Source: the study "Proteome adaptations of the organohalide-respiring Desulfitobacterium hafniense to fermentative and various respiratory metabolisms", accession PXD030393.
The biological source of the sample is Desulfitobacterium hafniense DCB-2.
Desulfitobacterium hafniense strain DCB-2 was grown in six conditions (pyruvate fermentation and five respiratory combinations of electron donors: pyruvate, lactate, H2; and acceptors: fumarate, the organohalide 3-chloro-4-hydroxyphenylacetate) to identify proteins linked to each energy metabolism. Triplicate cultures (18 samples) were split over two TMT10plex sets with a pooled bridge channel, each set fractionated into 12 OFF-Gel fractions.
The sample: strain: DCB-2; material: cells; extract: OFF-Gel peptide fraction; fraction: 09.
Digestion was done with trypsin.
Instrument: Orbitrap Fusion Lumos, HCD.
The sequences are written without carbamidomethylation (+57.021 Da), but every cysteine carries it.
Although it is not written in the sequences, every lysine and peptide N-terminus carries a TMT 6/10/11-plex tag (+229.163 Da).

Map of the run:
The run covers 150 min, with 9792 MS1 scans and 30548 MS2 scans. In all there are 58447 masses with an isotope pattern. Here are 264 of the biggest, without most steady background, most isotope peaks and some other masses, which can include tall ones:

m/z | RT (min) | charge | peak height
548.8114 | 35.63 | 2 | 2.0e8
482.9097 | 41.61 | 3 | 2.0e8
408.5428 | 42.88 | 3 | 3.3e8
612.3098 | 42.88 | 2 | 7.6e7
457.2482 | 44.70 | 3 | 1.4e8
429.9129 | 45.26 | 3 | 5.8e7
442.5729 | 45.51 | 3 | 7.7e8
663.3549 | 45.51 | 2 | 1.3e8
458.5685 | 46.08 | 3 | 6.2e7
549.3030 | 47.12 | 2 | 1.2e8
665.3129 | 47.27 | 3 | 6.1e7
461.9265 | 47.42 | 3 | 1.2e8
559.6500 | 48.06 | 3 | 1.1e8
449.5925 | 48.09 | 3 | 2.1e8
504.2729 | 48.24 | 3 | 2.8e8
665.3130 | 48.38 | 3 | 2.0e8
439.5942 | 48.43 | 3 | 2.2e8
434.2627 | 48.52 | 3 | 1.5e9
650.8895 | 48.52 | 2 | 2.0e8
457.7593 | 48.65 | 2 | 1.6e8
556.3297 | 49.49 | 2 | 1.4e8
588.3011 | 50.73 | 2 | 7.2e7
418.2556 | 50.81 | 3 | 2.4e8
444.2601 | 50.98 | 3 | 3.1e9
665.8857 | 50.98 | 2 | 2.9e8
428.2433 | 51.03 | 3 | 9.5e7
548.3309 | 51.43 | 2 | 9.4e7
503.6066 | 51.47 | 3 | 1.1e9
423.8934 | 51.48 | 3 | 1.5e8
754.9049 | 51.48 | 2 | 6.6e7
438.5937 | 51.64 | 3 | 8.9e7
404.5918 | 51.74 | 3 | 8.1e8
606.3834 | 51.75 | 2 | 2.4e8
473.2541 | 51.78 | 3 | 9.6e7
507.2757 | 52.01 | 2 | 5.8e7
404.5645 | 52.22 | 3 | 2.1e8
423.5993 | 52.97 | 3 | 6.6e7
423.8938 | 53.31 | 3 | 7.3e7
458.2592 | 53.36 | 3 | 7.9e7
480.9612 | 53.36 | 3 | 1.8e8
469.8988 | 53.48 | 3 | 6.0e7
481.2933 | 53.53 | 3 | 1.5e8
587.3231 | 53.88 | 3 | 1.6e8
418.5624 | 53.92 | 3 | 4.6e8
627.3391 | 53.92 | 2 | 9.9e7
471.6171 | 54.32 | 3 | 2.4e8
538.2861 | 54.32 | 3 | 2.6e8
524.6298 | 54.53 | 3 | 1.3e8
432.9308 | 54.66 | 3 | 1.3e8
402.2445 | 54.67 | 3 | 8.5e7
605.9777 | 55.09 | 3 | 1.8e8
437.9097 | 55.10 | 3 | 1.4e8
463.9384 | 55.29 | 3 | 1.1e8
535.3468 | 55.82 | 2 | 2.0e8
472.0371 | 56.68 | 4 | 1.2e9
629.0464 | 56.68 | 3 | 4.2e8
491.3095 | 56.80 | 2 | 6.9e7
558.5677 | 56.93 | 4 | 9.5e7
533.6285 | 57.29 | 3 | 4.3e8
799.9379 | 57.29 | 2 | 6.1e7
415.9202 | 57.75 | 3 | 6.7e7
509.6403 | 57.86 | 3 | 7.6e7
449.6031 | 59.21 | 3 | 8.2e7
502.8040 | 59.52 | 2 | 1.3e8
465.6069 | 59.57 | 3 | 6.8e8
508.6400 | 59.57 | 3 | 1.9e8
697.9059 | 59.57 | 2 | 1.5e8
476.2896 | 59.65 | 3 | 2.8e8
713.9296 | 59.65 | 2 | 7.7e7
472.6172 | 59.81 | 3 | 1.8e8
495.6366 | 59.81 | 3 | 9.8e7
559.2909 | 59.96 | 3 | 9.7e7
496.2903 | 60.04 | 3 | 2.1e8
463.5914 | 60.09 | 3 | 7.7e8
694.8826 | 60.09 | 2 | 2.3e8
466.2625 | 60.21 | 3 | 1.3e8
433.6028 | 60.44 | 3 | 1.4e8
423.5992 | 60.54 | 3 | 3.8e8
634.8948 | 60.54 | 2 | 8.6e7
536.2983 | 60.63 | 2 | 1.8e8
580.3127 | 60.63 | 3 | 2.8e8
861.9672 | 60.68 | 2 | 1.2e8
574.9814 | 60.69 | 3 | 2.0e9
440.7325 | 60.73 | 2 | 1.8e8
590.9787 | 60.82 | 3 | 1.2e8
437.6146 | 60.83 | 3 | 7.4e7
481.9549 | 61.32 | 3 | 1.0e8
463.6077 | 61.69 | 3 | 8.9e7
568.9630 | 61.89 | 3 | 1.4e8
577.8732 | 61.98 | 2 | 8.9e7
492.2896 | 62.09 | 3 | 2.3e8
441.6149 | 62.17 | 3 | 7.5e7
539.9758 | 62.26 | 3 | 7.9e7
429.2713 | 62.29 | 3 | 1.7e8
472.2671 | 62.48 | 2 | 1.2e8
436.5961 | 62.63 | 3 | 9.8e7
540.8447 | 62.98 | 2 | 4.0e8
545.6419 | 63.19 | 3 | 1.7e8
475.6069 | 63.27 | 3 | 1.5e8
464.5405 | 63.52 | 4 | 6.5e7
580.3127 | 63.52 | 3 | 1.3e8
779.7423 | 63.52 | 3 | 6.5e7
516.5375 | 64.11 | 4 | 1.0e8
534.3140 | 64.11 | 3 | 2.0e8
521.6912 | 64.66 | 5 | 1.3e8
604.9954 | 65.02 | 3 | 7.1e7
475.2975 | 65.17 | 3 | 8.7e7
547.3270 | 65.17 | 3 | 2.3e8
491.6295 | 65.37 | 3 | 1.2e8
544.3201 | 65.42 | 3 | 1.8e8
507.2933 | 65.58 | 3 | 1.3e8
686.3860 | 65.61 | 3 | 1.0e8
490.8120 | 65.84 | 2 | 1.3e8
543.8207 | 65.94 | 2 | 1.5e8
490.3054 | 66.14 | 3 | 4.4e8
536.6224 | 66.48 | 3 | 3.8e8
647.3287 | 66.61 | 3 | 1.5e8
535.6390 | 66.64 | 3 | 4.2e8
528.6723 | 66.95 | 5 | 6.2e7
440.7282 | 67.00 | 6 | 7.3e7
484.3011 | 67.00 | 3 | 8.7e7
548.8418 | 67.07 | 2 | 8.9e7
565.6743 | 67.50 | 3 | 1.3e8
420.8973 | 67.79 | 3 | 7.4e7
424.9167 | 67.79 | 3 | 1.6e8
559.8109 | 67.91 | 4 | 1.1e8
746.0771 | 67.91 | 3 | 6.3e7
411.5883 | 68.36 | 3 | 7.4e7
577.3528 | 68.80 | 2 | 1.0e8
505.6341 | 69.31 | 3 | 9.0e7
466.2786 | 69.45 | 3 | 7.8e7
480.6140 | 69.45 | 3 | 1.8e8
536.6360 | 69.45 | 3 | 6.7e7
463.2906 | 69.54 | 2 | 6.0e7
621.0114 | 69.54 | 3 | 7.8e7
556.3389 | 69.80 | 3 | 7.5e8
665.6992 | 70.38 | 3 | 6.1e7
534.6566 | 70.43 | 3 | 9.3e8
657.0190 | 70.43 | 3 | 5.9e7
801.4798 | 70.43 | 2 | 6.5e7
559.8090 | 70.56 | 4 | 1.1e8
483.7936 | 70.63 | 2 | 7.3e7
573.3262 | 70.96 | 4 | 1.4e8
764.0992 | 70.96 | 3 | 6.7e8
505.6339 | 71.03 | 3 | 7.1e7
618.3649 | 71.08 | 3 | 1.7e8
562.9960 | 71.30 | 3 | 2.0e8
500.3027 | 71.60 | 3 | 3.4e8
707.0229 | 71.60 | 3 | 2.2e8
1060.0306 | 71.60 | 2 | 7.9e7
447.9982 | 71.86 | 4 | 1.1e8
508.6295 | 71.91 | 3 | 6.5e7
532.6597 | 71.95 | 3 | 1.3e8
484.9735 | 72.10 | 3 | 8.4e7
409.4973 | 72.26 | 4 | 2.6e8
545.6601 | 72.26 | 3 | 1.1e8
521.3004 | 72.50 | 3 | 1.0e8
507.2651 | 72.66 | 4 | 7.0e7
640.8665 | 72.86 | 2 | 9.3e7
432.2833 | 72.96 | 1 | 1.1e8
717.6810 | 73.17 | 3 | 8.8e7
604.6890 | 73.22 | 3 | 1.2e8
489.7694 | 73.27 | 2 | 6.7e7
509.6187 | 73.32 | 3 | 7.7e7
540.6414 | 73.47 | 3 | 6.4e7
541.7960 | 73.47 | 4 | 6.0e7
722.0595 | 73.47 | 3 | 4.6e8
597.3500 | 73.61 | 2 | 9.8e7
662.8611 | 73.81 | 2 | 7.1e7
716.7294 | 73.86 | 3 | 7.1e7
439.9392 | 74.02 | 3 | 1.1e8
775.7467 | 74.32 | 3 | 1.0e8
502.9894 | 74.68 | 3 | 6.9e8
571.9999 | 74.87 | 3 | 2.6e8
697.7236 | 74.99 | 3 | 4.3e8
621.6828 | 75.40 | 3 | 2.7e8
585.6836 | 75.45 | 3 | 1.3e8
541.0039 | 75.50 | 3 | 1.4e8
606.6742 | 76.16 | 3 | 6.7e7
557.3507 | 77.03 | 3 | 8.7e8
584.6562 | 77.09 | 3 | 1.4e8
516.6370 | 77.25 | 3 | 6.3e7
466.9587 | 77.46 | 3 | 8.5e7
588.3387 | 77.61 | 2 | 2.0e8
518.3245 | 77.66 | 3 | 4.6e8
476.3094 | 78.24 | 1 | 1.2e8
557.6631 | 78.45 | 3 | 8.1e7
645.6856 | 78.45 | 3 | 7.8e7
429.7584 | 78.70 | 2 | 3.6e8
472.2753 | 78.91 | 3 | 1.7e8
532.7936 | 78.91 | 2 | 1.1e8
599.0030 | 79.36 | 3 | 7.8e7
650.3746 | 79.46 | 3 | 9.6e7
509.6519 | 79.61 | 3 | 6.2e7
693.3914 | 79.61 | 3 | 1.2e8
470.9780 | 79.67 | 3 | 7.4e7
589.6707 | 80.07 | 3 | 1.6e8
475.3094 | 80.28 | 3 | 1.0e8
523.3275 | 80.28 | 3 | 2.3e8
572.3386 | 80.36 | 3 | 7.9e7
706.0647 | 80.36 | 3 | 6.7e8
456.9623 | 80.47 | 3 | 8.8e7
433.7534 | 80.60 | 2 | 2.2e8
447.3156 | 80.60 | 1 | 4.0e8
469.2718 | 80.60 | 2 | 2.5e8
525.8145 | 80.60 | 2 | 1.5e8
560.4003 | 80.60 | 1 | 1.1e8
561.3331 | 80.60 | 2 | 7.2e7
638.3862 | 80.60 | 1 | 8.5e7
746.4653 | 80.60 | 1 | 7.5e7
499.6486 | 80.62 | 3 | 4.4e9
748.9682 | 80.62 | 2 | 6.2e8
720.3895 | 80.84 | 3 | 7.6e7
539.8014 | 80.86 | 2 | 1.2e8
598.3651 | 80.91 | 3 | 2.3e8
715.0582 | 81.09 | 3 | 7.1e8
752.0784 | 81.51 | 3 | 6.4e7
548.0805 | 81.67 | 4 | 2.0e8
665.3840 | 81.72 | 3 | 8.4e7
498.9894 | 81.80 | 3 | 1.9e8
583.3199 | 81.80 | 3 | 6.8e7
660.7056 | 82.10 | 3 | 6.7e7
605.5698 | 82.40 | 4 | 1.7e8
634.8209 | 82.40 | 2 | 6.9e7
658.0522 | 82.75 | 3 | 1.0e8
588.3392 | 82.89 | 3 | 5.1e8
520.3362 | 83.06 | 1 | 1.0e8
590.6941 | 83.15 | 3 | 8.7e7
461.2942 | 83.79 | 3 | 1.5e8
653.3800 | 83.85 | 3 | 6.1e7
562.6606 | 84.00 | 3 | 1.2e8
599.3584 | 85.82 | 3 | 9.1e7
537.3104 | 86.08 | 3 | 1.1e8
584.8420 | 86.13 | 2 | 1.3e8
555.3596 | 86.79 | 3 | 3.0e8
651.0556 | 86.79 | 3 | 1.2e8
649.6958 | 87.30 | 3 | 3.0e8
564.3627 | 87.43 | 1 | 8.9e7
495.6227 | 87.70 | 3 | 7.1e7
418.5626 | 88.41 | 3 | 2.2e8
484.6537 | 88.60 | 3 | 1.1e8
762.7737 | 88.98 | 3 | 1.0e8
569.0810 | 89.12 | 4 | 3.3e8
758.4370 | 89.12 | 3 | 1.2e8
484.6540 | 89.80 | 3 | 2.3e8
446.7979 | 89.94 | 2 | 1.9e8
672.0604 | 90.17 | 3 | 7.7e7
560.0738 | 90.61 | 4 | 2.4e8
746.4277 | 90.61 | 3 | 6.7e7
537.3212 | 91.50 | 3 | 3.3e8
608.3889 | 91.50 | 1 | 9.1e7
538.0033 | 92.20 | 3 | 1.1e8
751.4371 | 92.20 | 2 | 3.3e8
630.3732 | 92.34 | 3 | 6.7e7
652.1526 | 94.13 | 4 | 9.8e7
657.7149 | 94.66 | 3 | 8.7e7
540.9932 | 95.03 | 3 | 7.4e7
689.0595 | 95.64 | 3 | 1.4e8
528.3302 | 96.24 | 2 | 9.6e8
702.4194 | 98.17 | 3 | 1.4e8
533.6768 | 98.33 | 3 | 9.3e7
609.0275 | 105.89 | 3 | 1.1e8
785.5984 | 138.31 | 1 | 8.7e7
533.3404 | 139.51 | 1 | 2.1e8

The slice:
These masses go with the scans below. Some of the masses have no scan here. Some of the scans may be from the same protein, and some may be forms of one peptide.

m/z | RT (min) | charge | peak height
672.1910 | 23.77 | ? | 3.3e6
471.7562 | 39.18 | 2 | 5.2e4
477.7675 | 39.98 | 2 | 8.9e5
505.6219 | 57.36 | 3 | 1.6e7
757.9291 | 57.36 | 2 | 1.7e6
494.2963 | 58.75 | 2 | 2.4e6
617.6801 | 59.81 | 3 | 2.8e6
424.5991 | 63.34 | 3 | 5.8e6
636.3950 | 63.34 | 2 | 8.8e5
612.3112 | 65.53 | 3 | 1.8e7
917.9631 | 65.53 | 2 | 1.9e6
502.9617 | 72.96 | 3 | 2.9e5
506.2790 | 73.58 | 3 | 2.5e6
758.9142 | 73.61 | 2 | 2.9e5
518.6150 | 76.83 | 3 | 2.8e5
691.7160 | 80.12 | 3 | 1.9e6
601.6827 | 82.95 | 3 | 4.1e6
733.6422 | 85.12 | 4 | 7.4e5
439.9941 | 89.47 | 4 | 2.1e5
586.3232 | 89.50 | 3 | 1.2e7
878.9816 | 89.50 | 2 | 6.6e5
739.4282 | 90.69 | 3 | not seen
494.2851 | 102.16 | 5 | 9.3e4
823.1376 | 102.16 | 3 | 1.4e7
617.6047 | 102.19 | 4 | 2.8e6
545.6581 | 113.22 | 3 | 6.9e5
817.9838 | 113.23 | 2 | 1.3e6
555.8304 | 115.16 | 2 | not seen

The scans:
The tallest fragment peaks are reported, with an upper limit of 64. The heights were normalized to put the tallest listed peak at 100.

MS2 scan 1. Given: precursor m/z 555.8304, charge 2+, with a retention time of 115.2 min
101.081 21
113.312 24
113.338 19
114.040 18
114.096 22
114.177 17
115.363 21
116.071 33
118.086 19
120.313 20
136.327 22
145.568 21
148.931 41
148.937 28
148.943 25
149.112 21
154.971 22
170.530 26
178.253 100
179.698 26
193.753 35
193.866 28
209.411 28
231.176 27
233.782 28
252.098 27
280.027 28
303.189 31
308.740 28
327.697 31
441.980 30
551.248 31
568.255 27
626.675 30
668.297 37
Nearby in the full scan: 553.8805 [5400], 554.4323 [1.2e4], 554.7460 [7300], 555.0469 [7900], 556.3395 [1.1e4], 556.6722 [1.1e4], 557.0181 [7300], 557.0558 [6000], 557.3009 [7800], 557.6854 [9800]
Likeliest peptide: no reliable match

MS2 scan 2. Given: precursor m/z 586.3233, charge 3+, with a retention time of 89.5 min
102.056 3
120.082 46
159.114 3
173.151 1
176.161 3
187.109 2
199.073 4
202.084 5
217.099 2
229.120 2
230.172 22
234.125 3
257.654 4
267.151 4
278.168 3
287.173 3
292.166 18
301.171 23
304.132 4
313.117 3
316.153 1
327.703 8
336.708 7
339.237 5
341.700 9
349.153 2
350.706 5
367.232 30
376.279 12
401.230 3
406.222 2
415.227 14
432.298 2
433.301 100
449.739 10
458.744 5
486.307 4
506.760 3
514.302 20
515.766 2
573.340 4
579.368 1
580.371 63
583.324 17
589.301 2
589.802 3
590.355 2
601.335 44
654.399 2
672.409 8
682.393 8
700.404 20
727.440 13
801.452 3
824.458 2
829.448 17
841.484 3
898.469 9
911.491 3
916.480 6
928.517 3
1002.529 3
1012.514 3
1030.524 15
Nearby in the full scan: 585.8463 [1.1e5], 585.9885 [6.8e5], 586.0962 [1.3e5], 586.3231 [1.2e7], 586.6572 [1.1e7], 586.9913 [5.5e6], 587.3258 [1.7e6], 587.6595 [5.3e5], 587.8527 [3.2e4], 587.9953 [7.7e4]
Likeliest peptide: HFSVESNFFGK (prob. 0.99)
Source protein: Oligopeptide/dipeptide ABC transporter, ATPase subunit (Dhaf_0457, B8G201)
Marked peaks: E immonium at 102.056; F immonium at 120.082; internal SV-CO at 159.114; internal SV at 187.109; internal SN at 202.084; internal VE at 229.120; tag ion at 230.172; b2++ at 257.654; b3-H2O++ at 292.166; b3++ at 301.171; internal SVE at 316.153; a1 at 339.237; b4-H2O++ at 341.700; internal SNF at 349.153; b4++ at 350.706; b1 at 367.232; y1 at 376.279; b5-H2O++ at 406.222; b5++ at 415.227; y2 at 433.301; b6-H2O++ at 449.739; b6++ at 458.744; a2 at 486.307; b7-H2O++ at 506.760; b2 at 514.302; b7++ at 515.766; a3 at 573.340; y3 at 580.371; b3-H2O at 583.324; b8++ at 589.301; b8++ isotope at 589.802; b3 at 601.335; a4 at 672.409; b4-H2O at 682.393; b4 at 700.404; y4 at 727.440; a5 at 801.452; y5-NH3 at 824.458; b5 at 829.448; y5 at 841.484; b6-H2O at 898.469; y6-NH3 at 911.491; b6 at 916.480; y6 at 928.517; a7 at 1002.529; b7-H2O at 1012.514; b7 at 1030.524

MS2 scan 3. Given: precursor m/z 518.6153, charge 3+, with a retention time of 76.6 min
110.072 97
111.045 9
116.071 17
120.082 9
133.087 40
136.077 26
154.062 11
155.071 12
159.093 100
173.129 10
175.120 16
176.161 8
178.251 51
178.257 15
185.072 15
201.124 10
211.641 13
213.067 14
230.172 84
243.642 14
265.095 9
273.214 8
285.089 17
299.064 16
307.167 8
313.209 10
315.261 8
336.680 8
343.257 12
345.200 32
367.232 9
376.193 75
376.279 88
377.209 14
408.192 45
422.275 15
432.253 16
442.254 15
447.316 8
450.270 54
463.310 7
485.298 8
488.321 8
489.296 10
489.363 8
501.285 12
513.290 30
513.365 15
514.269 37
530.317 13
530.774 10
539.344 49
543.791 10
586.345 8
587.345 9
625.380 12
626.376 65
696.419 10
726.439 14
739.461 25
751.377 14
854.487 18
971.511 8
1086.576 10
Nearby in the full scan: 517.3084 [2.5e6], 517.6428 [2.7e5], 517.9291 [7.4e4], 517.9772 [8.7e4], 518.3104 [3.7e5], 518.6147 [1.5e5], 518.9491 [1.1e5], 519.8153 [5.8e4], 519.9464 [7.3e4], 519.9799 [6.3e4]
Likeliest peptide: M[Oxidation]HWDLSYK (prob. 0.99)
Source protein: Beta-lactamase domain protein (Dhaf_1031, B8FZL7)
Marked peaks: H immonium at 110.072; Y immonium at 136.077; W immonium at 159.093; tag ion at 230.172; y1 at 376.279; b1 at 377.209; b4++ at 408.192; b2-CH4SO at 450.270; b2 at 514.269; y2 at 539.344; y3 at 626.376; y4 at 739.461; b4-CH4SO at 751.377; y5 at 854.487

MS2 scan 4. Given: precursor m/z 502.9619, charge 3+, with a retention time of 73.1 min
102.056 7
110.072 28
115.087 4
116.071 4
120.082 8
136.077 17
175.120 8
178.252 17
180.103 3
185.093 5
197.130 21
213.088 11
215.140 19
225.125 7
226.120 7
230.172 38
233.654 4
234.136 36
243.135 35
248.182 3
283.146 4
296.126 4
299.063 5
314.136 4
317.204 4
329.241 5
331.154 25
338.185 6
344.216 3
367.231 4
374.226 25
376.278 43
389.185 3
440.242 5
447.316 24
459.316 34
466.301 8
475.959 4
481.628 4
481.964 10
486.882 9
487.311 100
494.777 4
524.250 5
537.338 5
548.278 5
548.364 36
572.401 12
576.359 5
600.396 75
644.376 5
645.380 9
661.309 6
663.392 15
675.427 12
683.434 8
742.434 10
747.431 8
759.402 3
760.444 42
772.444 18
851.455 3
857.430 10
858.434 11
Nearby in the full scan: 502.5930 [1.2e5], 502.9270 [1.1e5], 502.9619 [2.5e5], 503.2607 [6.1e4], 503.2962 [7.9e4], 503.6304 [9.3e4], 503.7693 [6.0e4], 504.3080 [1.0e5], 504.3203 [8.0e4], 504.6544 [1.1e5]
Likeliest peptide: SGIIM[Oxidation]PDTAK (prob. 0.99)
Source protein: Co-chaperonin GroES (groES, B8FNT6)
Marked peaks: internal PD-CO at 185.093; internal PD at 213.088; tag ion at 230.172; internal PDT-H2O at 296.126; internal PDT at 314.136; b1 at 317.204; b2 at 374.226; y1 at 376.278; y2 at 447.316; a3 at 459.316; parent-CH4SO+++ at 481.628; b3 at 487.311; y3 at 548.364; a4 at 572.401; b4 at 600.396; y4-H2O at 645.380; y4 at 663.392; b5-CH4SO at 683.434; y5-H2O at 742.434; b5 at 747.431; y5 at 760.444

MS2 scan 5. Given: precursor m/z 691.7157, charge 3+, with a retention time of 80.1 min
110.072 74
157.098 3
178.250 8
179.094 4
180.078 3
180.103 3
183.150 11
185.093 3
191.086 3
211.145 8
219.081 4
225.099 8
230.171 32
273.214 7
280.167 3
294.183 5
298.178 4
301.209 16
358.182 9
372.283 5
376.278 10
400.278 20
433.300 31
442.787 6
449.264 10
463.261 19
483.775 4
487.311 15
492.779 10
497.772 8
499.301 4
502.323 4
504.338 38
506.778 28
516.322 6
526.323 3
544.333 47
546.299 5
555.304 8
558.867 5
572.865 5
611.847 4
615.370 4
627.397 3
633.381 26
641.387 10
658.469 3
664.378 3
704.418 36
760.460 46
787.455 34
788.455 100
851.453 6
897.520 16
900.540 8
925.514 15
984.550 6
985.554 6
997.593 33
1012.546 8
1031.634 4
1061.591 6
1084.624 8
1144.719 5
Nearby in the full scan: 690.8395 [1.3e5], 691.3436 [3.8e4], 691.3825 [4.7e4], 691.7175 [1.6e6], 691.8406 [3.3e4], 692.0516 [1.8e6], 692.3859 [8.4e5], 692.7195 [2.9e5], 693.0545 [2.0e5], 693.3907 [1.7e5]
Likeliest peptide: AVSGPFHSPLM[Oxidation]AEAGK (prob. 0.99)
Source protein: Malonyl CoA-acyl carrier protein transacylase (Dhaf_3818, B8FRS4)
Marked peaks: H immonium at 110.072; internal SP-CO at 157.098; internal PL-CO at 183.150; internal SP at 185.093; internal M[Oxidation]A-CO at 191.086; internal PL at 211.145; internal M[Oxidation]A at 219.081; internal HS at 225.099; tag ion at 230.171; a1 at 273.214; internal SPL-H2O at 280.167; internal SPL at 298.178; b1 at 301.209; internal PLM[Oxidation] at 358.182; a2 at 372.283; y1 at 376.278; b2 at 400.278; y2 at 433.300; b7++ at 463.261; b3 at 487.311; b8-H2O++ at 497.772; y3 at 504.338; b8++ at 506.778; b4-H2O at 526.323; b4 at 544.333; b9-H2O++ at 546.299; b9++ at 555.304; b10++ at 611.847; y4-H2O at 615.370; y4 at 633.381; b5 at 641.387; y5 at 704.418; a6 at 760.460; y6-CH4SO at 787.455; b6 at 788.455; y6 at 851.453; a7 at 897.520; y7-CH4SO at 900.540; b7 at 925.514; a8 at 984.550; a8 isotope at 985.554; y8-CH4SO at 997.593; b8 at 1012.546; y8 at 1061.591; y9-CH4SO at 1084.624

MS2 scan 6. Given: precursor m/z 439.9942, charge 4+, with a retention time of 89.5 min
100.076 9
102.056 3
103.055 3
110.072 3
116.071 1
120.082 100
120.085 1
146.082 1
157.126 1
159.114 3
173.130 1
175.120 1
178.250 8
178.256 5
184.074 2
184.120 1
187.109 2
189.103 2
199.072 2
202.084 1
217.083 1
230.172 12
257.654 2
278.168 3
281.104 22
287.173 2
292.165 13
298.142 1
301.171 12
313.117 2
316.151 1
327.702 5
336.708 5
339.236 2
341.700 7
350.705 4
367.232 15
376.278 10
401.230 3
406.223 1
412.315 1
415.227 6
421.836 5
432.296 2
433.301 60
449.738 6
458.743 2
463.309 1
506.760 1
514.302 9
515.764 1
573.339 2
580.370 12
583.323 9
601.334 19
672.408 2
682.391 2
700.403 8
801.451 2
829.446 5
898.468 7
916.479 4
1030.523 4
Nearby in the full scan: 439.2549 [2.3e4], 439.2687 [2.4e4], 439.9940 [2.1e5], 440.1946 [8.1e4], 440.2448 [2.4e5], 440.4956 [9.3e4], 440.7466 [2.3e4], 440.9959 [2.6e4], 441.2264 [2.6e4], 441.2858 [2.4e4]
The same neutral mass as scan 2, in a different charge state and at about the same time. Shared peaks include scan 2's b5++, b6, b6++, b7, b7++, y1, y2 and y3.
Likeliest peptide: HFSVESNFFGK (prob. 0.99)
Source protein: Oligopeptide/dipeptide ABC transporter, ATPase subunit (Dhaf_0457, B8G201)
Marked peaks: E immonium at 102.056; H immonium at 110.072; F immonium at 120.082; internal SV-CO at 159.114; internal SN-H2O at 184.074; b1++ at 184.120; internal SV at 187.109; internal ES-H2O at 199.072; internal SN at 202.084; internal ES at 217.083; tag ion at 230.172; b2++ at 257.654; b3-H2O++ at 292.165; internal SVE-H2O at 298.142; b3++ at 301.171; internal SVE at 316.151; a1 at 339.236; b4-H2O++ at 341.700; b4++ at 350.705; b1 at 367.232; y1 at 376.278; b5-H2O++ at 406.223; b5++ at 415.227; y2 at 433.301; b6-H2O++ at 449.738; b6++ at 458.743; b7-H2O++ at 506.760; b2 at 514.302; b7++ at 515.764; a3 at 573.339; y3 at 580.370; b3-H2O at 583.323; b3 at 601.334; a4 at 672.408; b4-H2O at 682.391; b4 at 700.403; a5 at 801.451; b5 at 829.446; b6-H2O at 898.468; b6 at 916.479; b7 at 1030.523

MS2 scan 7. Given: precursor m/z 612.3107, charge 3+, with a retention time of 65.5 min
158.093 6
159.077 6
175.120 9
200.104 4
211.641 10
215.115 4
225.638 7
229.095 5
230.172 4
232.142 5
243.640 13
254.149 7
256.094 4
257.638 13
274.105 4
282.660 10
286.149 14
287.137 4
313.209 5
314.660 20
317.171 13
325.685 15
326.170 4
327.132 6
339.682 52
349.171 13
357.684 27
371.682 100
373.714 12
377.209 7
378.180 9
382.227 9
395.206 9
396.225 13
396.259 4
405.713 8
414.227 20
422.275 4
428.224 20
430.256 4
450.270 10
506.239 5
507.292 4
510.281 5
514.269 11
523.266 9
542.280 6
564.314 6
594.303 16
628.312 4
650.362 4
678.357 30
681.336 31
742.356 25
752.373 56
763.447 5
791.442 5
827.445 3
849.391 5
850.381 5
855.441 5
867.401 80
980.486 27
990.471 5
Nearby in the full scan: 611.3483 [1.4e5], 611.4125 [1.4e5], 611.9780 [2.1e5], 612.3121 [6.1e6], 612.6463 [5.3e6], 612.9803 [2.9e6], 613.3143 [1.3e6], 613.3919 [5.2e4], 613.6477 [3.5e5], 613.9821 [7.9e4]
Likeliest peptide: M[Oxidation]HGGNLLDASAQYGR (prob. 0.99)
Source protein: Aminotransferase (Dhaf_1309, B8G247)
Marked peaks: y1-NH3 at 158.093; internal AS at 159.077; y1 at 175.120; internal AQ at 200.104; y2-NH3 at 215.115; internal GGN at 229.095; tag ion at 230.172; y2 at 232.142; internal DAS-H2O at 256.094; b2++ at 257.638; internal DAS at 274.105; b3++ at 286.149; internal SAQ at 287.137; b4++ at 314.660; b5++ at 371.682; b1 at 377.209; y3-NH3 at 378.180; y3 at 395.206; b6++ at 428.224; b2-CH4SO at 450.270; y4-NH3 at 506.239; b3-CH4SO at 507.292; b2 at 514.269; y4 at 523.266; b8++ at 542.280; b4-CH4SO at 564.314; y5 at 594.303; b4 at 628.312; b5-CH4SO at 678.357; y6 at 681.336; b5 at 742.356; y7 at 752.373; b6-CH4SO at 791.442; a6 at 827.445; y8-H2O at 849.391; y8-NH3 at 850.381; b6 at 855.441; y8 at 867.401; y9 at 980.486

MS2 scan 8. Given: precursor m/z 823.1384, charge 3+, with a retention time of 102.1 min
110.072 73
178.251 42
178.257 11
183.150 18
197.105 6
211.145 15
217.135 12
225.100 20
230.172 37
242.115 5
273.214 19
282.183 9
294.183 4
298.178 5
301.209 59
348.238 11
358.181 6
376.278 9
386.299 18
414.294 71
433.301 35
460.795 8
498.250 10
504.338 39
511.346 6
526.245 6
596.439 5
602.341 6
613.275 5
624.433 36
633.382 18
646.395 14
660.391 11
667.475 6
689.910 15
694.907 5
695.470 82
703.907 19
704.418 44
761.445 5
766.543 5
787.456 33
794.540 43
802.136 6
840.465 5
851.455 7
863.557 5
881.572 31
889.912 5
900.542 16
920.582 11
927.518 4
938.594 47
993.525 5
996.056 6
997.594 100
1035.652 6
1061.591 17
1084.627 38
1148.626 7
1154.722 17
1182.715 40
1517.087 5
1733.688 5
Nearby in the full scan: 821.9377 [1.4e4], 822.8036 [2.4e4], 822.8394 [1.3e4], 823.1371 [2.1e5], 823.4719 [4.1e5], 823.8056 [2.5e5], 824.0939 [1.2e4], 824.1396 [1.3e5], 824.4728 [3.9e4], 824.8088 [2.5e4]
Relative to scan 5, the neutral mass is about 394.27 Da heavier. The peaks in common include that scan's b1, y1, y2, y3, y4, y5, y6 and y8. Shifted by that mass: scan 5's b2 to 794.540 (b6 here), b3 to 881.572 (b7 here), b4 to 938.594 (b8 here), b5 to 1035.652 (b9 here), b6 to 1182.715 (b10 here).
Likeliest peptide: ALPLAVSGPFHSPLM[Oxidation]AEAGK (prob. 0.99)
Source protein: Malonyl CoA-acyl carrier protein transacylase (Dhaf_3818, B8FRS4)
Marked peaks: H immonium at 110.072; internal LP-CO at 183.150; internal HS-CO at 197.105; internal LP at 211.145; internal HS at 225.100; tag ion at 230.172; internal SGP at 242.115; a1 at 273.214; internal PLA at 282.183; internal SPL at 298.178; b1 at 301.209; internal PLM[Oxidation] at 358.181; y1 at 376.278; a2 at 386.299; b2 at 414.294; y2 at 433.301; y3 at 504.338; b3 at 511.346; a4 at 596.439; b4 at 624.433; y4 at 633.382; b11++ at 660.391; a5 at 667.475; b12-H2O++ at 694.907; b5 at 695.470; b12++ at 703.907; y5 at 704.418; a6 at 766.543; y6-CH4SO at 787.456; b6 at 794.540; y6 at 851.455; b7-H2O at 863.557; b7 at 881.572; y7-CH4SO at 900.542; b8-H2O at 920.582; b8 at 938.594; y8-CH4SO at 997.594; b9 at 1035.652; y8 at 1061.591; y9-CH4SO at 1084.627; y9 at 1148.626; a10 at 1154.722; b10 at 1182.715

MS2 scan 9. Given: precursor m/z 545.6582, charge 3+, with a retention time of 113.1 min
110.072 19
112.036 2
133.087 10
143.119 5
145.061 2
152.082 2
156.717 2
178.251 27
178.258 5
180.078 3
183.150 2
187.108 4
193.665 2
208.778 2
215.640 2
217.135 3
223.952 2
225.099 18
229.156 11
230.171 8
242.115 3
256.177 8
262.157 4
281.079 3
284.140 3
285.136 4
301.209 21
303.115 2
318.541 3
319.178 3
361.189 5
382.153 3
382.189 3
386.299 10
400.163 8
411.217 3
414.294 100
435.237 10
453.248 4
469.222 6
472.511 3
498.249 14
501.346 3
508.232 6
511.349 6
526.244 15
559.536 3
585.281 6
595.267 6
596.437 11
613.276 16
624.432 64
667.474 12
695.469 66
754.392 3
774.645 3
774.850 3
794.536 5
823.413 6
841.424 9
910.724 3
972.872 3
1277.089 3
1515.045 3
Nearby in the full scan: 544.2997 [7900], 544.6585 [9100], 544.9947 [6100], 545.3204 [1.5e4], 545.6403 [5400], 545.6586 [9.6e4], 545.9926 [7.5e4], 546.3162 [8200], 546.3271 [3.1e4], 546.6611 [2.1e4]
Compared with scan 8, the neutral mass is about 832.44 Da lighter. The peaks in common include that scan's b1, b2, b3, b4, b5 and b6. Shifted by that mass: that scan's y8 to 229.156 (y2 here).
Likeliest peptide: ALPLAVSGPFHSPL (prob. 0.99)
Source protein: Malonyl CoA-acyl carrier protein transacylase (Dhaf_3818, B8FRS4)
Marked peaks: H immonium at 110.072; internal SG at 145.061; internal VS at 187.108; internal HS at 225.099; y2 at 229.156; tag ion at 230.171; internal SGP at 242.115; internal FH at 285.136; b1 at 301.209; internal PFH at 382.189; a2 at 386.299; b2 at 414.294; y4-H2O at 435.237; y4 at 453.248; internal PFHS at 469.222; b3 at 511.349; a4 at 596.437; b4 at 624.432; a5 at 667.474; b5 at 695.469; y7 at 754.392; b6 at 794.536; y8-H2O at 823.413; y8 at 841.424

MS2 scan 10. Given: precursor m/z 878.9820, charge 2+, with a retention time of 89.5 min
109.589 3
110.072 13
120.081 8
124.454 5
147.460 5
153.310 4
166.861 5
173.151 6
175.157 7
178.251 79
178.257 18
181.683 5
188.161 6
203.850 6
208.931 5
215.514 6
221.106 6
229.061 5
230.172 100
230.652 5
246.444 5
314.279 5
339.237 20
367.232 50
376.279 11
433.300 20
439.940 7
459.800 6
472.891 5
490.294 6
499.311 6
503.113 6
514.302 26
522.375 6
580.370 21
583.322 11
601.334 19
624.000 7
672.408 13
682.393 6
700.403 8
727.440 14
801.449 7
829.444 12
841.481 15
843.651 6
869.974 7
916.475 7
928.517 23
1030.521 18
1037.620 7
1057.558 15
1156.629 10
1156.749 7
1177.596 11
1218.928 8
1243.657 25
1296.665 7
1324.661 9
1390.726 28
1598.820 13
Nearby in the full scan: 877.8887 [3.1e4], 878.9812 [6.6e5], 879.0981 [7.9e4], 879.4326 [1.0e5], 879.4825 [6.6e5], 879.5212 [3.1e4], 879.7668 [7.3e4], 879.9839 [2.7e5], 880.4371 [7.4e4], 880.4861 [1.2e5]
The same neutral mass as scan 2, in a different charge state and at about the same time. Recurring here: scan 2's b6, b7, y1, y2, y3, y4, y5 and y6.
Likeliest peptide: HFSVESNFFGK (prob. 0.99)
Source protein: Oligopeptide/dipeptide ABC transporter, ATPase subunit (Dhaf_0457, B8G201)
Marked peaks: H immonium at 110.072; F immonium at 120.081; tag ion at 230.172; a1 at 339.237; b1 at 367.232; y1 at 376.279; y2 at 433.300; b2 at 514.302; y3 at 580.370; b3-H2O at 583.322; b3 at 601.334; a4 at 672.408; b4-H2O at 682.393; b4 at 700.403; y4 at 727.440; a5 at 801.449; b5 at 829.444; y5 at 841.481; parent-H2O++ at 869.974; b6 at 916.475; y6 at 928.517; b7 at 1030.521; y7 at 1057.558; y8 at 1156.629; b8 at 1177.596; y9 at 1243.657; a9 at 1296.665; b9 at 1324.661; y10 at 1390.726

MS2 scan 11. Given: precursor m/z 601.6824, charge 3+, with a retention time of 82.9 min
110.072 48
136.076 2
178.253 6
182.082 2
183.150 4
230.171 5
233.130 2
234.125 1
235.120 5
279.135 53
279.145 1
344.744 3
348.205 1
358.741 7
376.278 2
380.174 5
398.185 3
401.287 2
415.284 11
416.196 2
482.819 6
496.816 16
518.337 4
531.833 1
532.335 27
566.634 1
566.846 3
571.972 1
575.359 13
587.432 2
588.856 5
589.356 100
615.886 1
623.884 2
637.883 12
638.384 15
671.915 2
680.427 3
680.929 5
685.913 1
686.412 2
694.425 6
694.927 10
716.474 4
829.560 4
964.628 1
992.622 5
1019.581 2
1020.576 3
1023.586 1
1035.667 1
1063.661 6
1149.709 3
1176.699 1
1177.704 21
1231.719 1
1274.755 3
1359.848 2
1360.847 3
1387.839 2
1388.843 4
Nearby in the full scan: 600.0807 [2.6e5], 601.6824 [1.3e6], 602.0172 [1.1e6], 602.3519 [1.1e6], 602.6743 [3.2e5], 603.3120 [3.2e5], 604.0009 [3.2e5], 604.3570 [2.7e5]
Likeliest peptide: KELYANPLHPY (prob. 0.99)
Source protein: Oligopeptide/dipeptide ABC transporter, ATPase subunit (Dhaf_0457, B8G201)
Marked peaks: H immonium at 110.072; Y immonium at 136.076; y1 at 182.082; tag ion at 230.171; internal HP at 235.120; y2 at 279.135; internal PLH at 348.205; b2++ at 358.741; y3-H2O at 398.185; b3++ at 415.284; y3 at 416.196; b4++ at 496.816; b5++ at 532.335; b1 at 587.432; b6++ at 589.356; b7++ at 637.883; b7++ isotope at 638.384; b8-NH3++ at 685.913; b8-NH3++ isotope at 686.412; b8++ at 694.425; b2 at 716.474; b3 at 829.560; a4 at 964.628; b4 at 992.622; a5 at 1035.667; b5 at 1063.661; a6 at 1149.709; b6 at 1177.704; b7 at 1274.755; a8 at 1359.848; b8 at 1387.839

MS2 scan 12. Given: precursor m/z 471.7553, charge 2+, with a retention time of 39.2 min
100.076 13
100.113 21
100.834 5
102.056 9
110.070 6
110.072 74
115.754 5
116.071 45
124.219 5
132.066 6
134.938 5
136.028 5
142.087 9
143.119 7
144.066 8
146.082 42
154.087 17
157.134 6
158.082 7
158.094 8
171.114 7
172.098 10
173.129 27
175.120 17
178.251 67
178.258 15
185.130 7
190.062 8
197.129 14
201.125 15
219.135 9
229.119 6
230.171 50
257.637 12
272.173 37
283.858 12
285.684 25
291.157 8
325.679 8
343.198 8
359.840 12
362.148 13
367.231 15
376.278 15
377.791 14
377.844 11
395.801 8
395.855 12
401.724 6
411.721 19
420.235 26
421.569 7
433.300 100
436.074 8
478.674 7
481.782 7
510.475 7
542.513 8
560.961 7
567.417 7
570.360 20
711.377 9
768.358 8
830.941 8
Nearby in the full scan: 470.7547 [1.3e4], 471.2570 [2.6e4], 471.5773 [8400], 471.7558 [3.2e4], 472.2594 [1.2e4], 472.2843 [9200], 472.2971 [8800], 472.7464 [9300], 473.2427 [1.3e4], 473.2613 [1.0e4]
Likeliest peptide: unidentified

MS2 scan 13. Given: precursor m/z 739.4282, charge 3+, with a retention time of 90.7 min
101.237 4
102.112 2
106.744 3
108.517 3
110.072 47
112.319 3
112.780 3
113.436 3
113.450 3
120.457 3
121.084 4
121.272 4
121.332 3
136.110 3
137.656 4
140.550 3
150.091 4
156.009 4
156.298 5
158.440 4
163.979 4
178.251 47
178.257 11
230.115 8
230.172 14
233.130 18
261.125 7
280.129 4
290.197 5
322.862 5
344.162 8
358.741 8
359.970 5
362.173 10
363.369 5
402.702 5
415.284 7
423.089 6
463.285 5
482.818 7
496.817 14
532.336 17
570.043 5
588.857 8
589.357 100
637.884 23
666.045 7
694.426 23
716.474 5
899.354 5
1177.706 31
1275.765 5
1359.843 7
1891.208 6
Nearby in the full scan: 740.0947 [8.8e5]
Relative to scan 11, the neutral mass is about 413.24 Da heavier. The peaks in common include that scan's b2++, b3++, b4++, b5++, b6, b6++, b7++ and b8++.
Likeliest peptide: KELYANPLHPYTQAL (prob. 0.95)
Source protein: Oligopeptide/dipeptide ABC transporter, ATPase subunit (Dhaf_0457, B8G201)
Marked peaks: H immonium at 110.072; internal TQ at 230.115; tag ion at 230.172; internal PY-CO at 233.130; internal PY at 261.125; internal PYT-H2O at 344.162; b2++ at 358.741; internal PYT at 362.173; b3++ at 415.284; b4++ at 496.817; b5++ at 532.336; b6++ at 589.357; b7++ at 637.884; b8++ at 694.426; b2 at 716.474; b6 at 1177.706

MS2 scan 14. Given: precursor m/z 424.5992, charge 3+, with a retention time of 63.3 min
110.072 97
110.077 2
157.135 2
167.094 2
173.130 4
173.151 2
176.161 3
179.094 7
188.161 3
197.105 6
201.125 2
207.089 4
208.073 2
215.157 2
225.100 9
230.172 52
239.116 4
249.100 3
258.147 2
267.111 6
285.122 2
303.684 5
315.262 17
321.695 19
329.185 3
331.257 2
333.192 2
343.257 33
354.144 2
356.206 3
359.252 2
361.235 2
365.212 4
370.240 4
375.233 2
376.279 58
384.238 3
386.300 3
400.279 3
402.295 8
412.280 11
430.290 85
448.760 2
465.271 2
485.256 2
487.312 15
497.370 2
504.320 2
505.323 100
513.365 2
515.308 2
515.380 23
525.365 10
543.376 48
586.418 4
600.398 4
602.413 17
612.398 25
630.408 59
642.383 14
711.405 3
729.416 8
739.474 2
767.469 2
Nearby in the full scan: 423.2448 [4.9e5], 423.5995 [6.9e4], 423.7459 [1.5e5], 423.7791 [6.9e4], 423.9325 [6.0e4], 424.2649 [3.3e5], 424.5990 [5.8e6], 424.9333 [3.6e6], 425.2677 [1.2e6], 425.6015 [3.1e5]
Likeliest peptide: ISLSHEK (prob. 0.99)
Source protein: Holo-[acyl-carrier-protein] synthase (acpS, B8G278)
Marked peaks: H immonium at 110.072; internal SL-CO at 173.130; internal SH-CO at 197.105; internal SL at 201.125; internal SH-H2O at 207.089; internal SH at 225.100; tag ion at 230.172; internal HE-CO at 239.116; internal HE-H2O at 249.100; internal HE at 267.111; a1 at 315.262; y3++ at 321.695; b1 at 343.257; internal SHE at 354.144; y4-H2O++ at 356.206; y1-NH3 at 359.252; y4++ at 365.212; b5-H2O++ at 375.233; y1 at 376.279; b5++ at 384.238; a2 at 402.295; b2-H2O at 412.280; b2 at 430.290; b6++ at 448.760; y6++ at 465.271; y2-H2O at 487.312; y2 at 505.323; a3 at 515.380; b3-H2O at 525.365; b3 at 543.376; a4 at 602.413; b4-H2O at 612.398; b4 at 630.408; y3 at 642.383; y4-H2O at 711.405; y4 at 729.416; a5 at 739.474; b5 at 767.469

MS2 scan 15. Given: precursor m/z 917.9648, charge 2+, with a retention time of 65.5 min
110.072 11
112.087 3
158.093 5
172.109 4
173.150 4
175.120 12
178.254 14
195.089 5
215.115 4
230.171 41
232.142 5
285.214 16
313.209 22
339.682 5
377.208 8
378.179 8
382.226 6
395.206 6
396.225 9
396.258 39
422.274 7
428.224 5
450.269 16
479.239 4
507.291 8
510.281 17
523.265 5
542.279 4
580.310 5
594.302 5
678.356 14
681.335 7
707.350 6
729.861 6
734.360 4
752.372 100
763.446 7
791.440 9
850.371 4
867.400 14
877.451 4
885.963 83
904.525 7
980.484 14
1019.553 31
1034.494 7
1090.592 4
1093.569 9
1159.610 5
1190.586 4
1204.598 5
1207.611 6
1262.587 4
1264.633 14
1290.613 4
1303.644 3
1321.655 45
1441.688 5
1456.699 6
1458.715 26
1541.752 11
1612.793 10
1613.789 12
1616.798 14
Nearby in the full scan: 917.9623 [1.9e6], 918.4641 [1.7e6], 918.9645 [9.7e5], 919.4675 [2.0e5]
The same neutral mass as scan 7, in a different charge state and at about the same time. Recurring here: scan 7's y2, y3, y4, y5, y6, y7, y8 and y9.
Likeliest peptide: M[Oxidation]HGGNLLDASAQYGR (prob. 0.99)
Source protein: Aminotransferase (Dhaf_1309, B8G247)
Marked peaks: H immonium at 110.072; R-NH3 immonium at 112.087; y1-NH3 at 158.093; y1 at 175.120; internal HG at 195.089; y2-NH3 at 215.115; tag ion at 230.171; y2 at 232.142; b1 at 377.208; y3-NH3 at 378.179; y3 at 395.206; b2-CH4SO at 450.269; b3-CH4SO at 507.291; y4 at 523.265; b8++ at 542.279; y5 at 594.302; b5-CH4SO at 678.356; y6 at 681.335; y14++ at 729.861; y7-H2O at 734.360; y7 at 752.372; b6-CH4SO at 791.440; y8-NH3 at 850.371; y8 at 867.400; parent-CH4SO++ at 885.963; b7-CH4SO at 904.525; y9 at 980.484; b8-CH4SO at 1019.553; b9-CH4SO at 1090.592; y10 at 1093.569; y11-NH3 at 1190.586; y11 at 1207.611; y12 at 1264.633; y13-H2O at 1303.644; y13 at 1321.655; y14-NH3 at 1441.688; y14 at 1458.715

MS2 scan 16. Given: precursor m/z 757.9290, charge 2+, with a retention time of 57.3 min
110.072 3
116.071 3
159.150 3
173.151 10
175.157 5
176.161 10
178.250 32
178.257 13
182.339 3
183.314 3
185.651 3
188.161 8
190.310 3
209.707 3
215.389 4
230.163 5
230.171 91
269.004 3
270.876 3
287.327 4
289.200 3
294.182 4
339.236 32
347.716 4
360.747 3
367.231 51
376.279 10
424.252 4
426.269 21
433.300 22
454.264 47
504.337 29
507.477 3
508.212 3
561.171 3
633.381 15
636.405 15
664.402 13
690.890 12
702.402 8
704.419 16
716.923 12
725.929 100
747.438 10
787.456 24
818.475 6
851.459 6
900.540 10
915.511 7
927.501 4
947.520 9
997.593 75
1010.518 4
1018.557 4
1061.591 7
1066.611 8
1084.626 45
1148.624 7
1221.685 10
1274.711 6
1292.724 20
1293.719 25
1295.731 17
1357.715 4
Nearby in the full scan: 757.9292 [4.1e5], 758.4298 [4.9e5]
Compared with scan 5, the neutral mass is about 558.28 Da lighter. The peaks in common include that scan's y1, y2, y3, y4, y5, y6 and y8. Moved by the same mass: scan 5's b7 to 367.231 (b1 here), b8 to 454.264 (b2 here).
Likeliest peptide: HSPLM[Oxidation]AEAGK (prob. 0.99)
Source protein: Malonyl CoA-acyl carrier protein transacylase (Dhaf_3818, B8FRS4)
Marked peaks: H immonium at 110.072; tag ion at 230.171; a1 at 339.236; b1 at 367.231; y1 at 376.279; a2 at 426.269; y2 at 433.300; b2 at 454.264; y3 at 504.337; y4 at 633.381; a4 at 636.405; b4 at 664.402; y5 at 704.419; parent-CH4SO++ at 725.929; b5-CH4SO at 747.438; y6-CH4SO at 787.456; b6-CH4SO at 818.475; y6 at 851.459; y7-CH4SO at 900.540; y7-NH3 at 947.520; y8-CH4SO at 997.593; b8-CH4SO at 1018.557; y8 at 1061.591; y9-CH4SO at 1084.626; y9 at 1148.624

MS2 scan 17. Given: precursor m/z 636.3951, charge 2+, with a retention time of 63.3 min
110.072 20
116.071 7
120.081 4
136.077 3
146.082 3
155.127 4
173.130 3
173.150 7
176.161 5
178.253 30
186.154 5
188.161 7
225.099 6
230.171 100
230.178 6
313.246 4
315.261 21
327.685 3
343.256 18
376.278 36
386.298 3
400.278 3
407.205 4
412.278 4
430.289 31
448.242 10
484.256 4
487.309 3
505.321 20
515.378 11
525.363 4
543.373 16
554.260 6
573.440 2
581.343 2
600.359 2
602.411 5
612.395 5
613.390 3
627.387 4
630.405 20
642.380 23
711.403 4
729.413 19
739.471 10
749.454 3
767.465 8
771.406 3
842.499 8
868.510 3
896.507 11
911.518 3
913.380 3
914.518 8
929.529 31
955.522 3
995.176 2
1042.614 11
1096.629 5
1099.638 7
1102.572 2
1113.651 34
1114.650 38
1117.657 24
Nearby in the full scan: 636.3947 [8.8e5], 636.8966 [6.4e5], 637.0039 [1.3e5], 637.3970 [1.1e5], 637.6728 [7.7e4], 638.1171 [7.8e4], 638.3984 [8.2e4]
Same neutral mass as scan 14, in a different charge state and at about the same time. The peaks in common include that scan's b2, b3, b4, b5, y1, y2, y3 and y4.
Likeliest peptide: ISLSHEK (prob. 0.99)
Source protein: Holo-[acyl-carrier-protein] synthase (acpS, B8G278)
Marked peaks: H immonium at 110.072; internal SH at 225.099; tag ion at 230.171; a1 at 315.261; b1 at 343.256; y1 at 376.278; b2-H2O at 412.278; b2 at 430.289; y2-H2O at 487.309; y2 at 505.321; a3 at 515.378; b3-H2O at 525.363; b3 at 543.373; a4 at 602.411; b4-H2O at 612.395; parent-H2O++ at 627.387; b4 at 630.405; y3 at 642.380; y4-H2O at 711.403; y4 at 729.413; a5 at 739.471; b5-H2O at 749.454; b5 at 767.465; y5 at 842.499; a6 at 868.510; b6 at 896.507; y6-H2O at 911.518; y6 at 929.529

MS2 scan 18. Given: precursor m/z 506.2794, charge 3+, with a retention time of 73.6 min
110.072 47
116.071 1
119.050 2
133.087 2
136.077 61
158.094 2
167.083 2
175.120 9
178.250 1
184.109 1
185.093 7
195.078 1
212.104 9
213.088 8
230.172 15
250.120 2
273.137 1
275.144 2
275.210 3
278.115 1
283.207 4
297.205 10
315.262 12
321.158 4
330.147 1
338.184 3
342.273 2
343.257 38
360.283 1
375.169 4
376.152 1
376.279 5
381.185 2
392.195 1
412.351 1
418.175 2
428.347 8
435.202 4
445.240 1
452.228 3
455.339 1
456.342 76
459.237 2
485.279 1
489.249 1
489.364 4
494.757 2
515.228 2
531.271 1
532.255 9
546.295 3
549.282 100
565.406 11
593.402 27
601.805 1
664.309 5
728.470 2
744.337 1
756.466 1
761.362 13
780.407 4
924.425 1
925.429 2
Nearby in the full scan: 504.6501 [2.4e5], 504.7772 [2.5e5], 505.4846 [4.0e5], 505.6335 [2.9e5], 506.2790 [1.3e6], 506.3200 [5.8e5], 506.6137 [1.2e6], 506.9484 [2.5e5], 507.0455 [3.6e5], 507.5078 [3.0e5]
Likeliest peptide: IIHYPDPNYR (prob. 0.99)
Source protein: Aminotransferase (Dhaf_1309, B8G247)
Marked peaks: H immonium at 110.072; Y immonium at 136.077; y1-NH3 at 158.094; y1 at 175.120; internal PN-CO at 184.109; internal PD-CO at 185.093; internal PN at 212.104; internal PD at 213.088; tag ion at 230.172; internal NY-CO at 250.120; y4++ at 275.144; internal NY at 278.115; b3++ at 297.205; a1 at 315.262; y2-NH3 at 321.158; y2 at 338.184; b1 at 343.257; internal PNY at 375.169; internal YPD at 376.152; y6++ at 381.185; y9+++ at 392.195; a2 at 428.347; y3-NH3 at 435.202; y3 at 452.228; b2 at 456.342; y4-H2O at 531.271; y4-NH3 at 532.255; y4 at 549.282; a3 at 565.406; b3 at 593.402; y5 at 664.309; a4 at 728.470; y6-NH3 at 744.337; b4 at 756.466; y6 at 761.362; y7 at 924.425; y7 isotope at 925.429

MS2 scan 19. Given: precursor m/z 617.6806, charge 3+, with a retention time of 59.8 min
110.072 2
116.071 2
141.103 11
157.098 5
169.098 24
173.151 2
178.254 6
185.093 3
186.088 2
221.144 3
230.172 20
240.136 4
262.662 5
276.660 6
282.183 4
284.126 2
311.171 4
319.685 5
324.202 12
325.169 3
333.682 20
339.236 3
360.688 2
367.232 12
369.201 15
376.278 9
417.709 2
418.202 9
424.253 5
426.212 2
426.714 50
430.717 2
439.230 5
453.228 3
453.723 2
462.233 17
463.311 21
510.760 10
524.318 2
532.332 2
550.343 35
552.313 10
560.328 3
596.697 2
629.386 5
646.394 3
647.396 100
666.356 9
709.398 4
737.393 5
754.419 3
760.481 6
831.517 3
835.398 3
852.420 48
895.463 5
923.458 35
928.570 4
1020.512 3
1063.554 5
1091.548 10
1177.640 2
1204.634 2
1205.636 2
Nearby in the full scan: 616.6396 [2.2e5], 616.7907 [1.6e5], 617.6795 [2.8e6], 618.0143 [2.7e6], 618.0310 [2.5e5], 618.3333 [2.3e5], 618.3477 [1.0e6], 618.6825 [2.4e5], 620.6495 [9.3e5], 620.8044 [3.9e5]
Likeliest peptide: HGQNADAPALPSSK (prob. 0.99)
Source protein: Dimethylsulfoxide reductase, chain B (Dhaf_4569, B8FWS2)
Marked peaks: H immonium at 110.072; internal AP-CO at 141.103; internal PS-CO at 157.098; internal AP at 169.098; internal PS at 185.093; internal GQ at 186.088; tag ion at 230.172; internal APA at 240.136; b3++ at 276.660; internal PAL at 282.183; internal DAP at 284.126; y4++ at 324.202; b4-NH3++ at 325.169; b4++ at 333.682; a1 at 339.236; b5-NH3++ at 360.688; b1 at 367.232; b5++ at 369.201; y1 at 376.278; b6-H2O++ at 417.709; b6-NH3++ at 418.202; b2 at 424.253; b6++ at 426.714; b7-H2O++ at 453.228; b7-NH3++ at 453.723; b7++ at 462.233; y2 at 463.311; b8++ at 510.760; a3 at 524.318; y3-H2O at 532.332; y3 at 550.343; b3 at 552.313; y4-H2O at 629.386; y4 at 647.396; b4 at 666.356; a5 at 709.398; b5 at 737.393; y5 at 760.481; y6 at 831.517; b6-NH3 at 835.398; b6 at 852.420; a7 at 895.463; b7 at 923.458; y7 at 928.570; b8 at 1020.512; a9 at 1063.554; b9 at 1091.548; b10 at 1204.634; b10 isotope at 1205.636

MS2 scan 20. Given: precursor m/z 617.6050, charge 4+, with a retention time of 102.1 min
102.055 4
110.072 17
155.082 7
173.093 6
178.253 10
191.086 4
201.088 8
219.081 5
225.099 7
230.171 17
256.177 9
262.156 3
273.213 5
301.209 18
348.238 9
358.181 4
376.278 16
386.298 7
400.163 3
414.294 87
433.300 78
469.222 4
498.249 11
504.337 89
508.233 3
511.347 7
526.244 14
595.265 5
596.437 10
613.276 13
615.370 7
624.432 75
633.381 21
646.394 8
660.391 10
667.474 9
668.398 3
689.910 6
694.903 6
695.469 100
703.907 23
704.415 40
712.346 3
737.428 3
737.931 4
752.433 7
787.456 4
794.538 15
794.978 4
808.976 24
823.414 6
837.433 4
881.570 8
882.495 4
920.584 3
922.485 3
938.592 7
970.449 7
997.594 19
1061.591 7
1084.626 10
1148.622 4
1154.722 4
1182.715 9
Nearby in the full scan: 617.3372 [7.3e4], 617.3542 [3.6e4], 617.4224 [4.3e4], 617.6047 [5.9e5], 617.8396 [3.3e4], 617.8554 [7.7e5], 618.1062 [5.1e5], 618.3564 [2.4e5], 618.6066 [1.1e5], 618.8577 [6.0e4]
The same neutral mass as scan 8, in a different charge state and at about the same time. The peaks in common include that scan's b12++, y1, y2, y3, y4, y5, y8 and y9.
Likeliest peptide: ALPLAVSGPFHSPLM[Oxidation]AEAGK (prob. 0.99)
Source protein: Malonyl CoA-acyl carrier protein transacylase (Dhaf_3818, B8FRS4)
Marked peaks: E immonium at 102.055; H immonium at 110.072; internal GP at 155.082; internal AE-CO at 173.093; internal M[Oxidation]A-CO at 191.086; internal AE at 201.088; internal M[Oxidation]A at 219.081; internal HS at 225.099; tag ion at 230.171; a1 at 273.213; b1 at 301.209; internal PLM[Oxidation] at 358.181; y1 at 376.278; a2 at 386.298; b2 at 414.294; y2 at 433.300; internal PFHS at 469.222; y3 at 504.337; b3 at 511.347; a4 at 596.437; y4-H2O at 615.370; b4 at 624.432; y4 at 633.381; b11++ at 660.391; a5 at 667.474; b12-H2O++ at 694.903; b5 at 695.469; b12++ at 703.907; y5 at 704.415; b13++ at 752.433; y6-CH4SO at 787.456; b6 at 794.538; b14++ at 808.976; y14++ at 837.433; b7 at 881.570; b15++ at 882.495; b8-H2O at 920.584; y16++ at 922.485; b8 at 938.592; y8-CH4SO at 997.594; y8 at 1061.591; y9-CH4SO at 1084.626; y9 at 1148.622; a10 at 1154.722; b10 at 1182.715

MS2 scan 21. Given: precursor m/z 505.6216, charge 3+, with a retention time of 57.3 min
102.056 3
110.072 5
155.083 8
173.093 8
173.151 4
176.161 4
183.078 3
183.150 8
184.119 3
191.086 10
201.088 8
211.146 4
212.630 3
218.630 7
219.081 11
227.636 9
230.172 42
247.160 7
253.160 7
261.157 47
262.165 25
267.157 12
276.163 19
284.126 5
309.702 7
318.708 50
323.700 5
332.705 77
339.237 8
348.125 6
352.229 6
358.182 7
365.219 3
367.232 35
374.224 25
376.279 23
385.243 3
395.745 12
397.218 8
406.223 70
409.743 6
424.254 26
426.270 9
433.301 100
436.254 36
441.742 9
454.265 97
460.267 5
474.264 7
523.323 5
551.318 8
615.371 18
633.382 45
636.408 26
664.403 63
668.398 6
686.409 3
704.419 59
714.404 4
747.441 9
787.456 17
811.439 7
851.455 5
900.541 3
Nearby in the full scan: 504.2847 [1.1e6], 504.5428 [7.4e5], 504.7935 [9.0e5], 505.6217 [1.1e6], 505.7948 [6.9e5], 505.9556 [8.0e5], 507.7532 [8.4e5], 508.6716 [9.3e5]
Same neutral mass as scan 16, in a different charge state and at about the same time. Shared peaks include that scan's b1, b2, b4, y1, y2, y4, y5 and y6.
Likeliest peptide: HSPLM[Oxidation]AEAGK (prob. 0.99)
Source protein: Malonyl CoA-acyl carrier protein transacylase (Dhaf_3818, B8FRS4)
Marked peaks: E immonium at 102.056; H immonium at 110.072; internal AE-CO at 173.093; internal AE-H2O at 183.078; internal PL-CO at 183.150; b1++ at 184.119; internal M[Oxidation]A-CO at 191.086; internal AE at 201.088; internal PL at 211.146; b2-H2O++ at 218.630; internal M[Oxidation]A at 219.081; b2++ at 227.636; tag ion at 230.172; b3-H2O++ at 267.157; b3++ at 276.163; b4-H2O++ at 323.700; b4++ at 332.705; a1 at 339.237; internal M[Oxidation]AE at 348.125; internal PLM[Oxidation] at 358.182; b1 at 367.232; y1 at 376.279; b5-H2O++ at 397.218; b5++ at 406.223; a2 at 426.270; y2 at 433.301; b2-H2O at 436.254; b6++ at 441.742; b2 at 454.265; y7-NH3++ at 474.264; a3 at 523.323; b3 at 551.318; y4-H2O at 615.371; y4 at 633.382; a4 at 636.408; b4 at 664.403; y5-H2O at 686.409; y5 at 704.419; b5-CH4SO at 747.441; y6-CH4SO at 787.456; b5 at 811.439; y6 at 851.455; y7-CH4SO at 900.541

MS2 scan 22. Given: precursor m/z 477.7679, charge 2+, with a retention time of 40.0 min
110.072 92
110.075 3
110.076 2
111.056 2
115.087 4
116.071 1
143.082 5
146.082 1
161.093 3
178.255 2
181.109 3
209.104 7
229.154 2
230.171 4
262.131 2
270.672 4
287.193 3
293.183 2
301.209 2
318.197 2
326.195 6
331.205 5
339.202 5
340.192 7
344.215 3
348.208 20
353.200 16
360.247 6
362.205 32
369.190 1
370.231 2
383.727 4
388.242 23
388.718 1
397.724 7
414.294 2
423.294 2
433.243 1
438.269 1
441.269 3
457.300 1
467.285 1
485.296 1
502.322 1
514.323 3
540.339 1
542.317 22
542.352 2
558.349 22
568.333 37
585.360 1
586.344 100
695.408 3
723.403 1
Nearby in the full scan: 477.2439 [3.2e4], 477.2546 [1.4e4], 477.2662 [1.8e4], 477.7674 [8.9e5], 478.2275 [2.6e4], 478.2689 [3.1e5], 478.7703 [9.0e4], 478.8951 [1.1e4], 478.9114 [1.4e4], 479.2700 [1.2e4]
Likeliest peptide: GTPTHAAA (prob. 0.99)
Source protein: Putative K(+)-stimulated pyrophosphate-energized sodium pump (hppA, B8FXV7)
Marked peaks: H immonium at 110.072; y2-H2O at 143.082; y2 at 161.093; internal HA-CO at 181.109; internal HA at 209.104; tag ion at 230.171; b1 at 287.193; b5-H2O++ at 353.200; a2 at 360.247; b5++ at 362.205; y4 at 369.190; b2-H2O at 370.231; b2 at 388.242; b6-H2O++ at 388.718; b6++ at 397.724; b7++ at 433.243; a3 at 457.300; b3-H2O at 467.285; b3 at 485.296; a4 at 558.349; b4-H2O at 568.333; b4 at 586.344; a5 at 695.408; b5 at 723.403

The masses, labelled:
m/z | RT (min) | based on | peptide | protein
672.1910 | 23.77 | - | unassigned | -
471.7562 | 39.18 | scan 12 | unassigned | -
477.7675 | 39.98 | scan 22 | GTPTHAAA | hppA
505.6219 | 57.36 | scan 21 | HSPLM[Oxidation]AEAGK | Malonyl CoA-acyl carrier protein transacylase (B8FRS4)
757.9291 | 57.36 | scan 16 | HSPLM[Oxidation]AEAGK | Malonyl CoA-acyl carrier protein transacylase (B8FRS4)
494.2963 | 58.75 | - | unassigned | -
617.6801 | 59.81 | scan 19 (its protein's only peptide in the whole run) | HGQNADAPALPSSK | Dimethylsulfoxide reductase, chain B (B8FWS2) (rests on one peptide)
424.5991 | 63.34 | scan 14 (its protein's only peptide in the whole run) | ISLSHEK | acpS (rests on one peptide)
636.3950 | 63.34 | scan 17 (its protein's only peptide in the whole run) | ISLSHEK | acpS (rests on one peptide)
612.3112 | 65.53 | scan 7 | M[Oxidation]HGGNLLDASAQYGR | Aminotransferase (B8G247)
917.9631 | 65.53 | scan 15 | M[Oxidation]HGGNLLDASAQYGR | Aminotransferase (B8G247)
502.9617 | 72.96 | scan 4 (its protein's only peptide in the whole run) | SGIIM[Oxidation]PDTAK | groES (rests on one peptide)
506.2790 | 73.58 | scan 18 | IIHYPDPNYR | Aminotransferase (B8G247)
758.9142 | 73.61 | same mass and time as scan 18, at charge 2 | IIHYPDPNYR | Aminotransferase (B8G247)
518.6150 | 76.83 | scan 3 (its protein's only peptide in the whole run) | M[Oxidation]HWDLSYK | Beta-lactamase domain protein (B8FZL7) (rests on one peptide)
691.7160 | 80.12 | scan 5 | AVSGPFHSPLM[Oxidation]AEAGK | Malonyl CoA-acyl carrier protein transacylase (B8FRS4)
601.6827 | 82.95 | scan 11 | KELYANPLHPY | Oligopeptide/dipeptide ABC transporter, ATPase subunit (B8G201)
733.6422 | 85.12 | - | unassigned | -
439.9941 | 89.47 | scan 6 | HFSVESNFFGK | Oligopeptide/dipeptide ABC transporter, ATPase subunit (B8G201)
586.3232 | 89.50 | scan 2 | HFSVESNFFGK | Oligopeptide/dipeptide ABC transporter, ATPase subunit (B8G201)
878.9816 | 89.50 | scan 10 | HFSVESNFFGK | Oligopeptide/dipeptide ABC transporter, ATPase subunit (B8G201)
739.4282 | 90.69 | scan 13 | KELYANPLHPYTQAL | Oligopeptide/dipeptide ABC transporter, ATPase subunit (B8G201)
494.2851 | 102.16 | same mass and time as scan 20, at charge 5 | ALPLAVSGPFHSPLM[Oxidation]AEAGK | Malonyl CoA-acyl carrier protein transacylase (B8FRS4)
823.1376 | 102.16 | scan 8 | ALPLAVSGPFHSPLM[Oxidation]AEAGK | Malonyl CoA-acyl carrier protein transacylase (B8FRS4)
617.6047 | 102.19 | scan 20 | ALPLAVSGPFHSPLM[Oxidation]AEAGK | Malonyl CoA-acyl carrier protein transacylase (B8FRS4)
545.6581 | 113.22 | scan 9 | ALPLAVSGPFHSPL | Malonyl CoA-acyl carrier protein transacylase (B8FRS4)
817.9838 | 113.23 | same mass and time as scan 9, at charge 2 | ALPLAVSGPFHSPL | Malonyl CoA-acyl carrier protein transacylase (B8FRS4)
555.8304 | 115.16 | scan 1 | unassigned | -

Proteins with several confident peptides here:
- Scans 2, 6, 10, 11 and 13: 3 peptides of Oligopeptide/dipeptide ABC transporter, ATPase subunit (Dhaf_0457, B8G201). These scans cover residues 13-23 and 240-254 of its 321 residues.
- Scans 5, 8, 9, 16, 20 and 21: 4 peptides of Malonyl CoA-acyl carrier protein transacylase (Dhaf_3818, B8FRS4). These scans cover residues 191-210 of its 313 residues.
- Scans 7, 15 and 18: 2 peptides of Aminotransferase (Dhaf_1309, B8G247). These scans cover residues 1-15 and 45-54 of its 378 residues.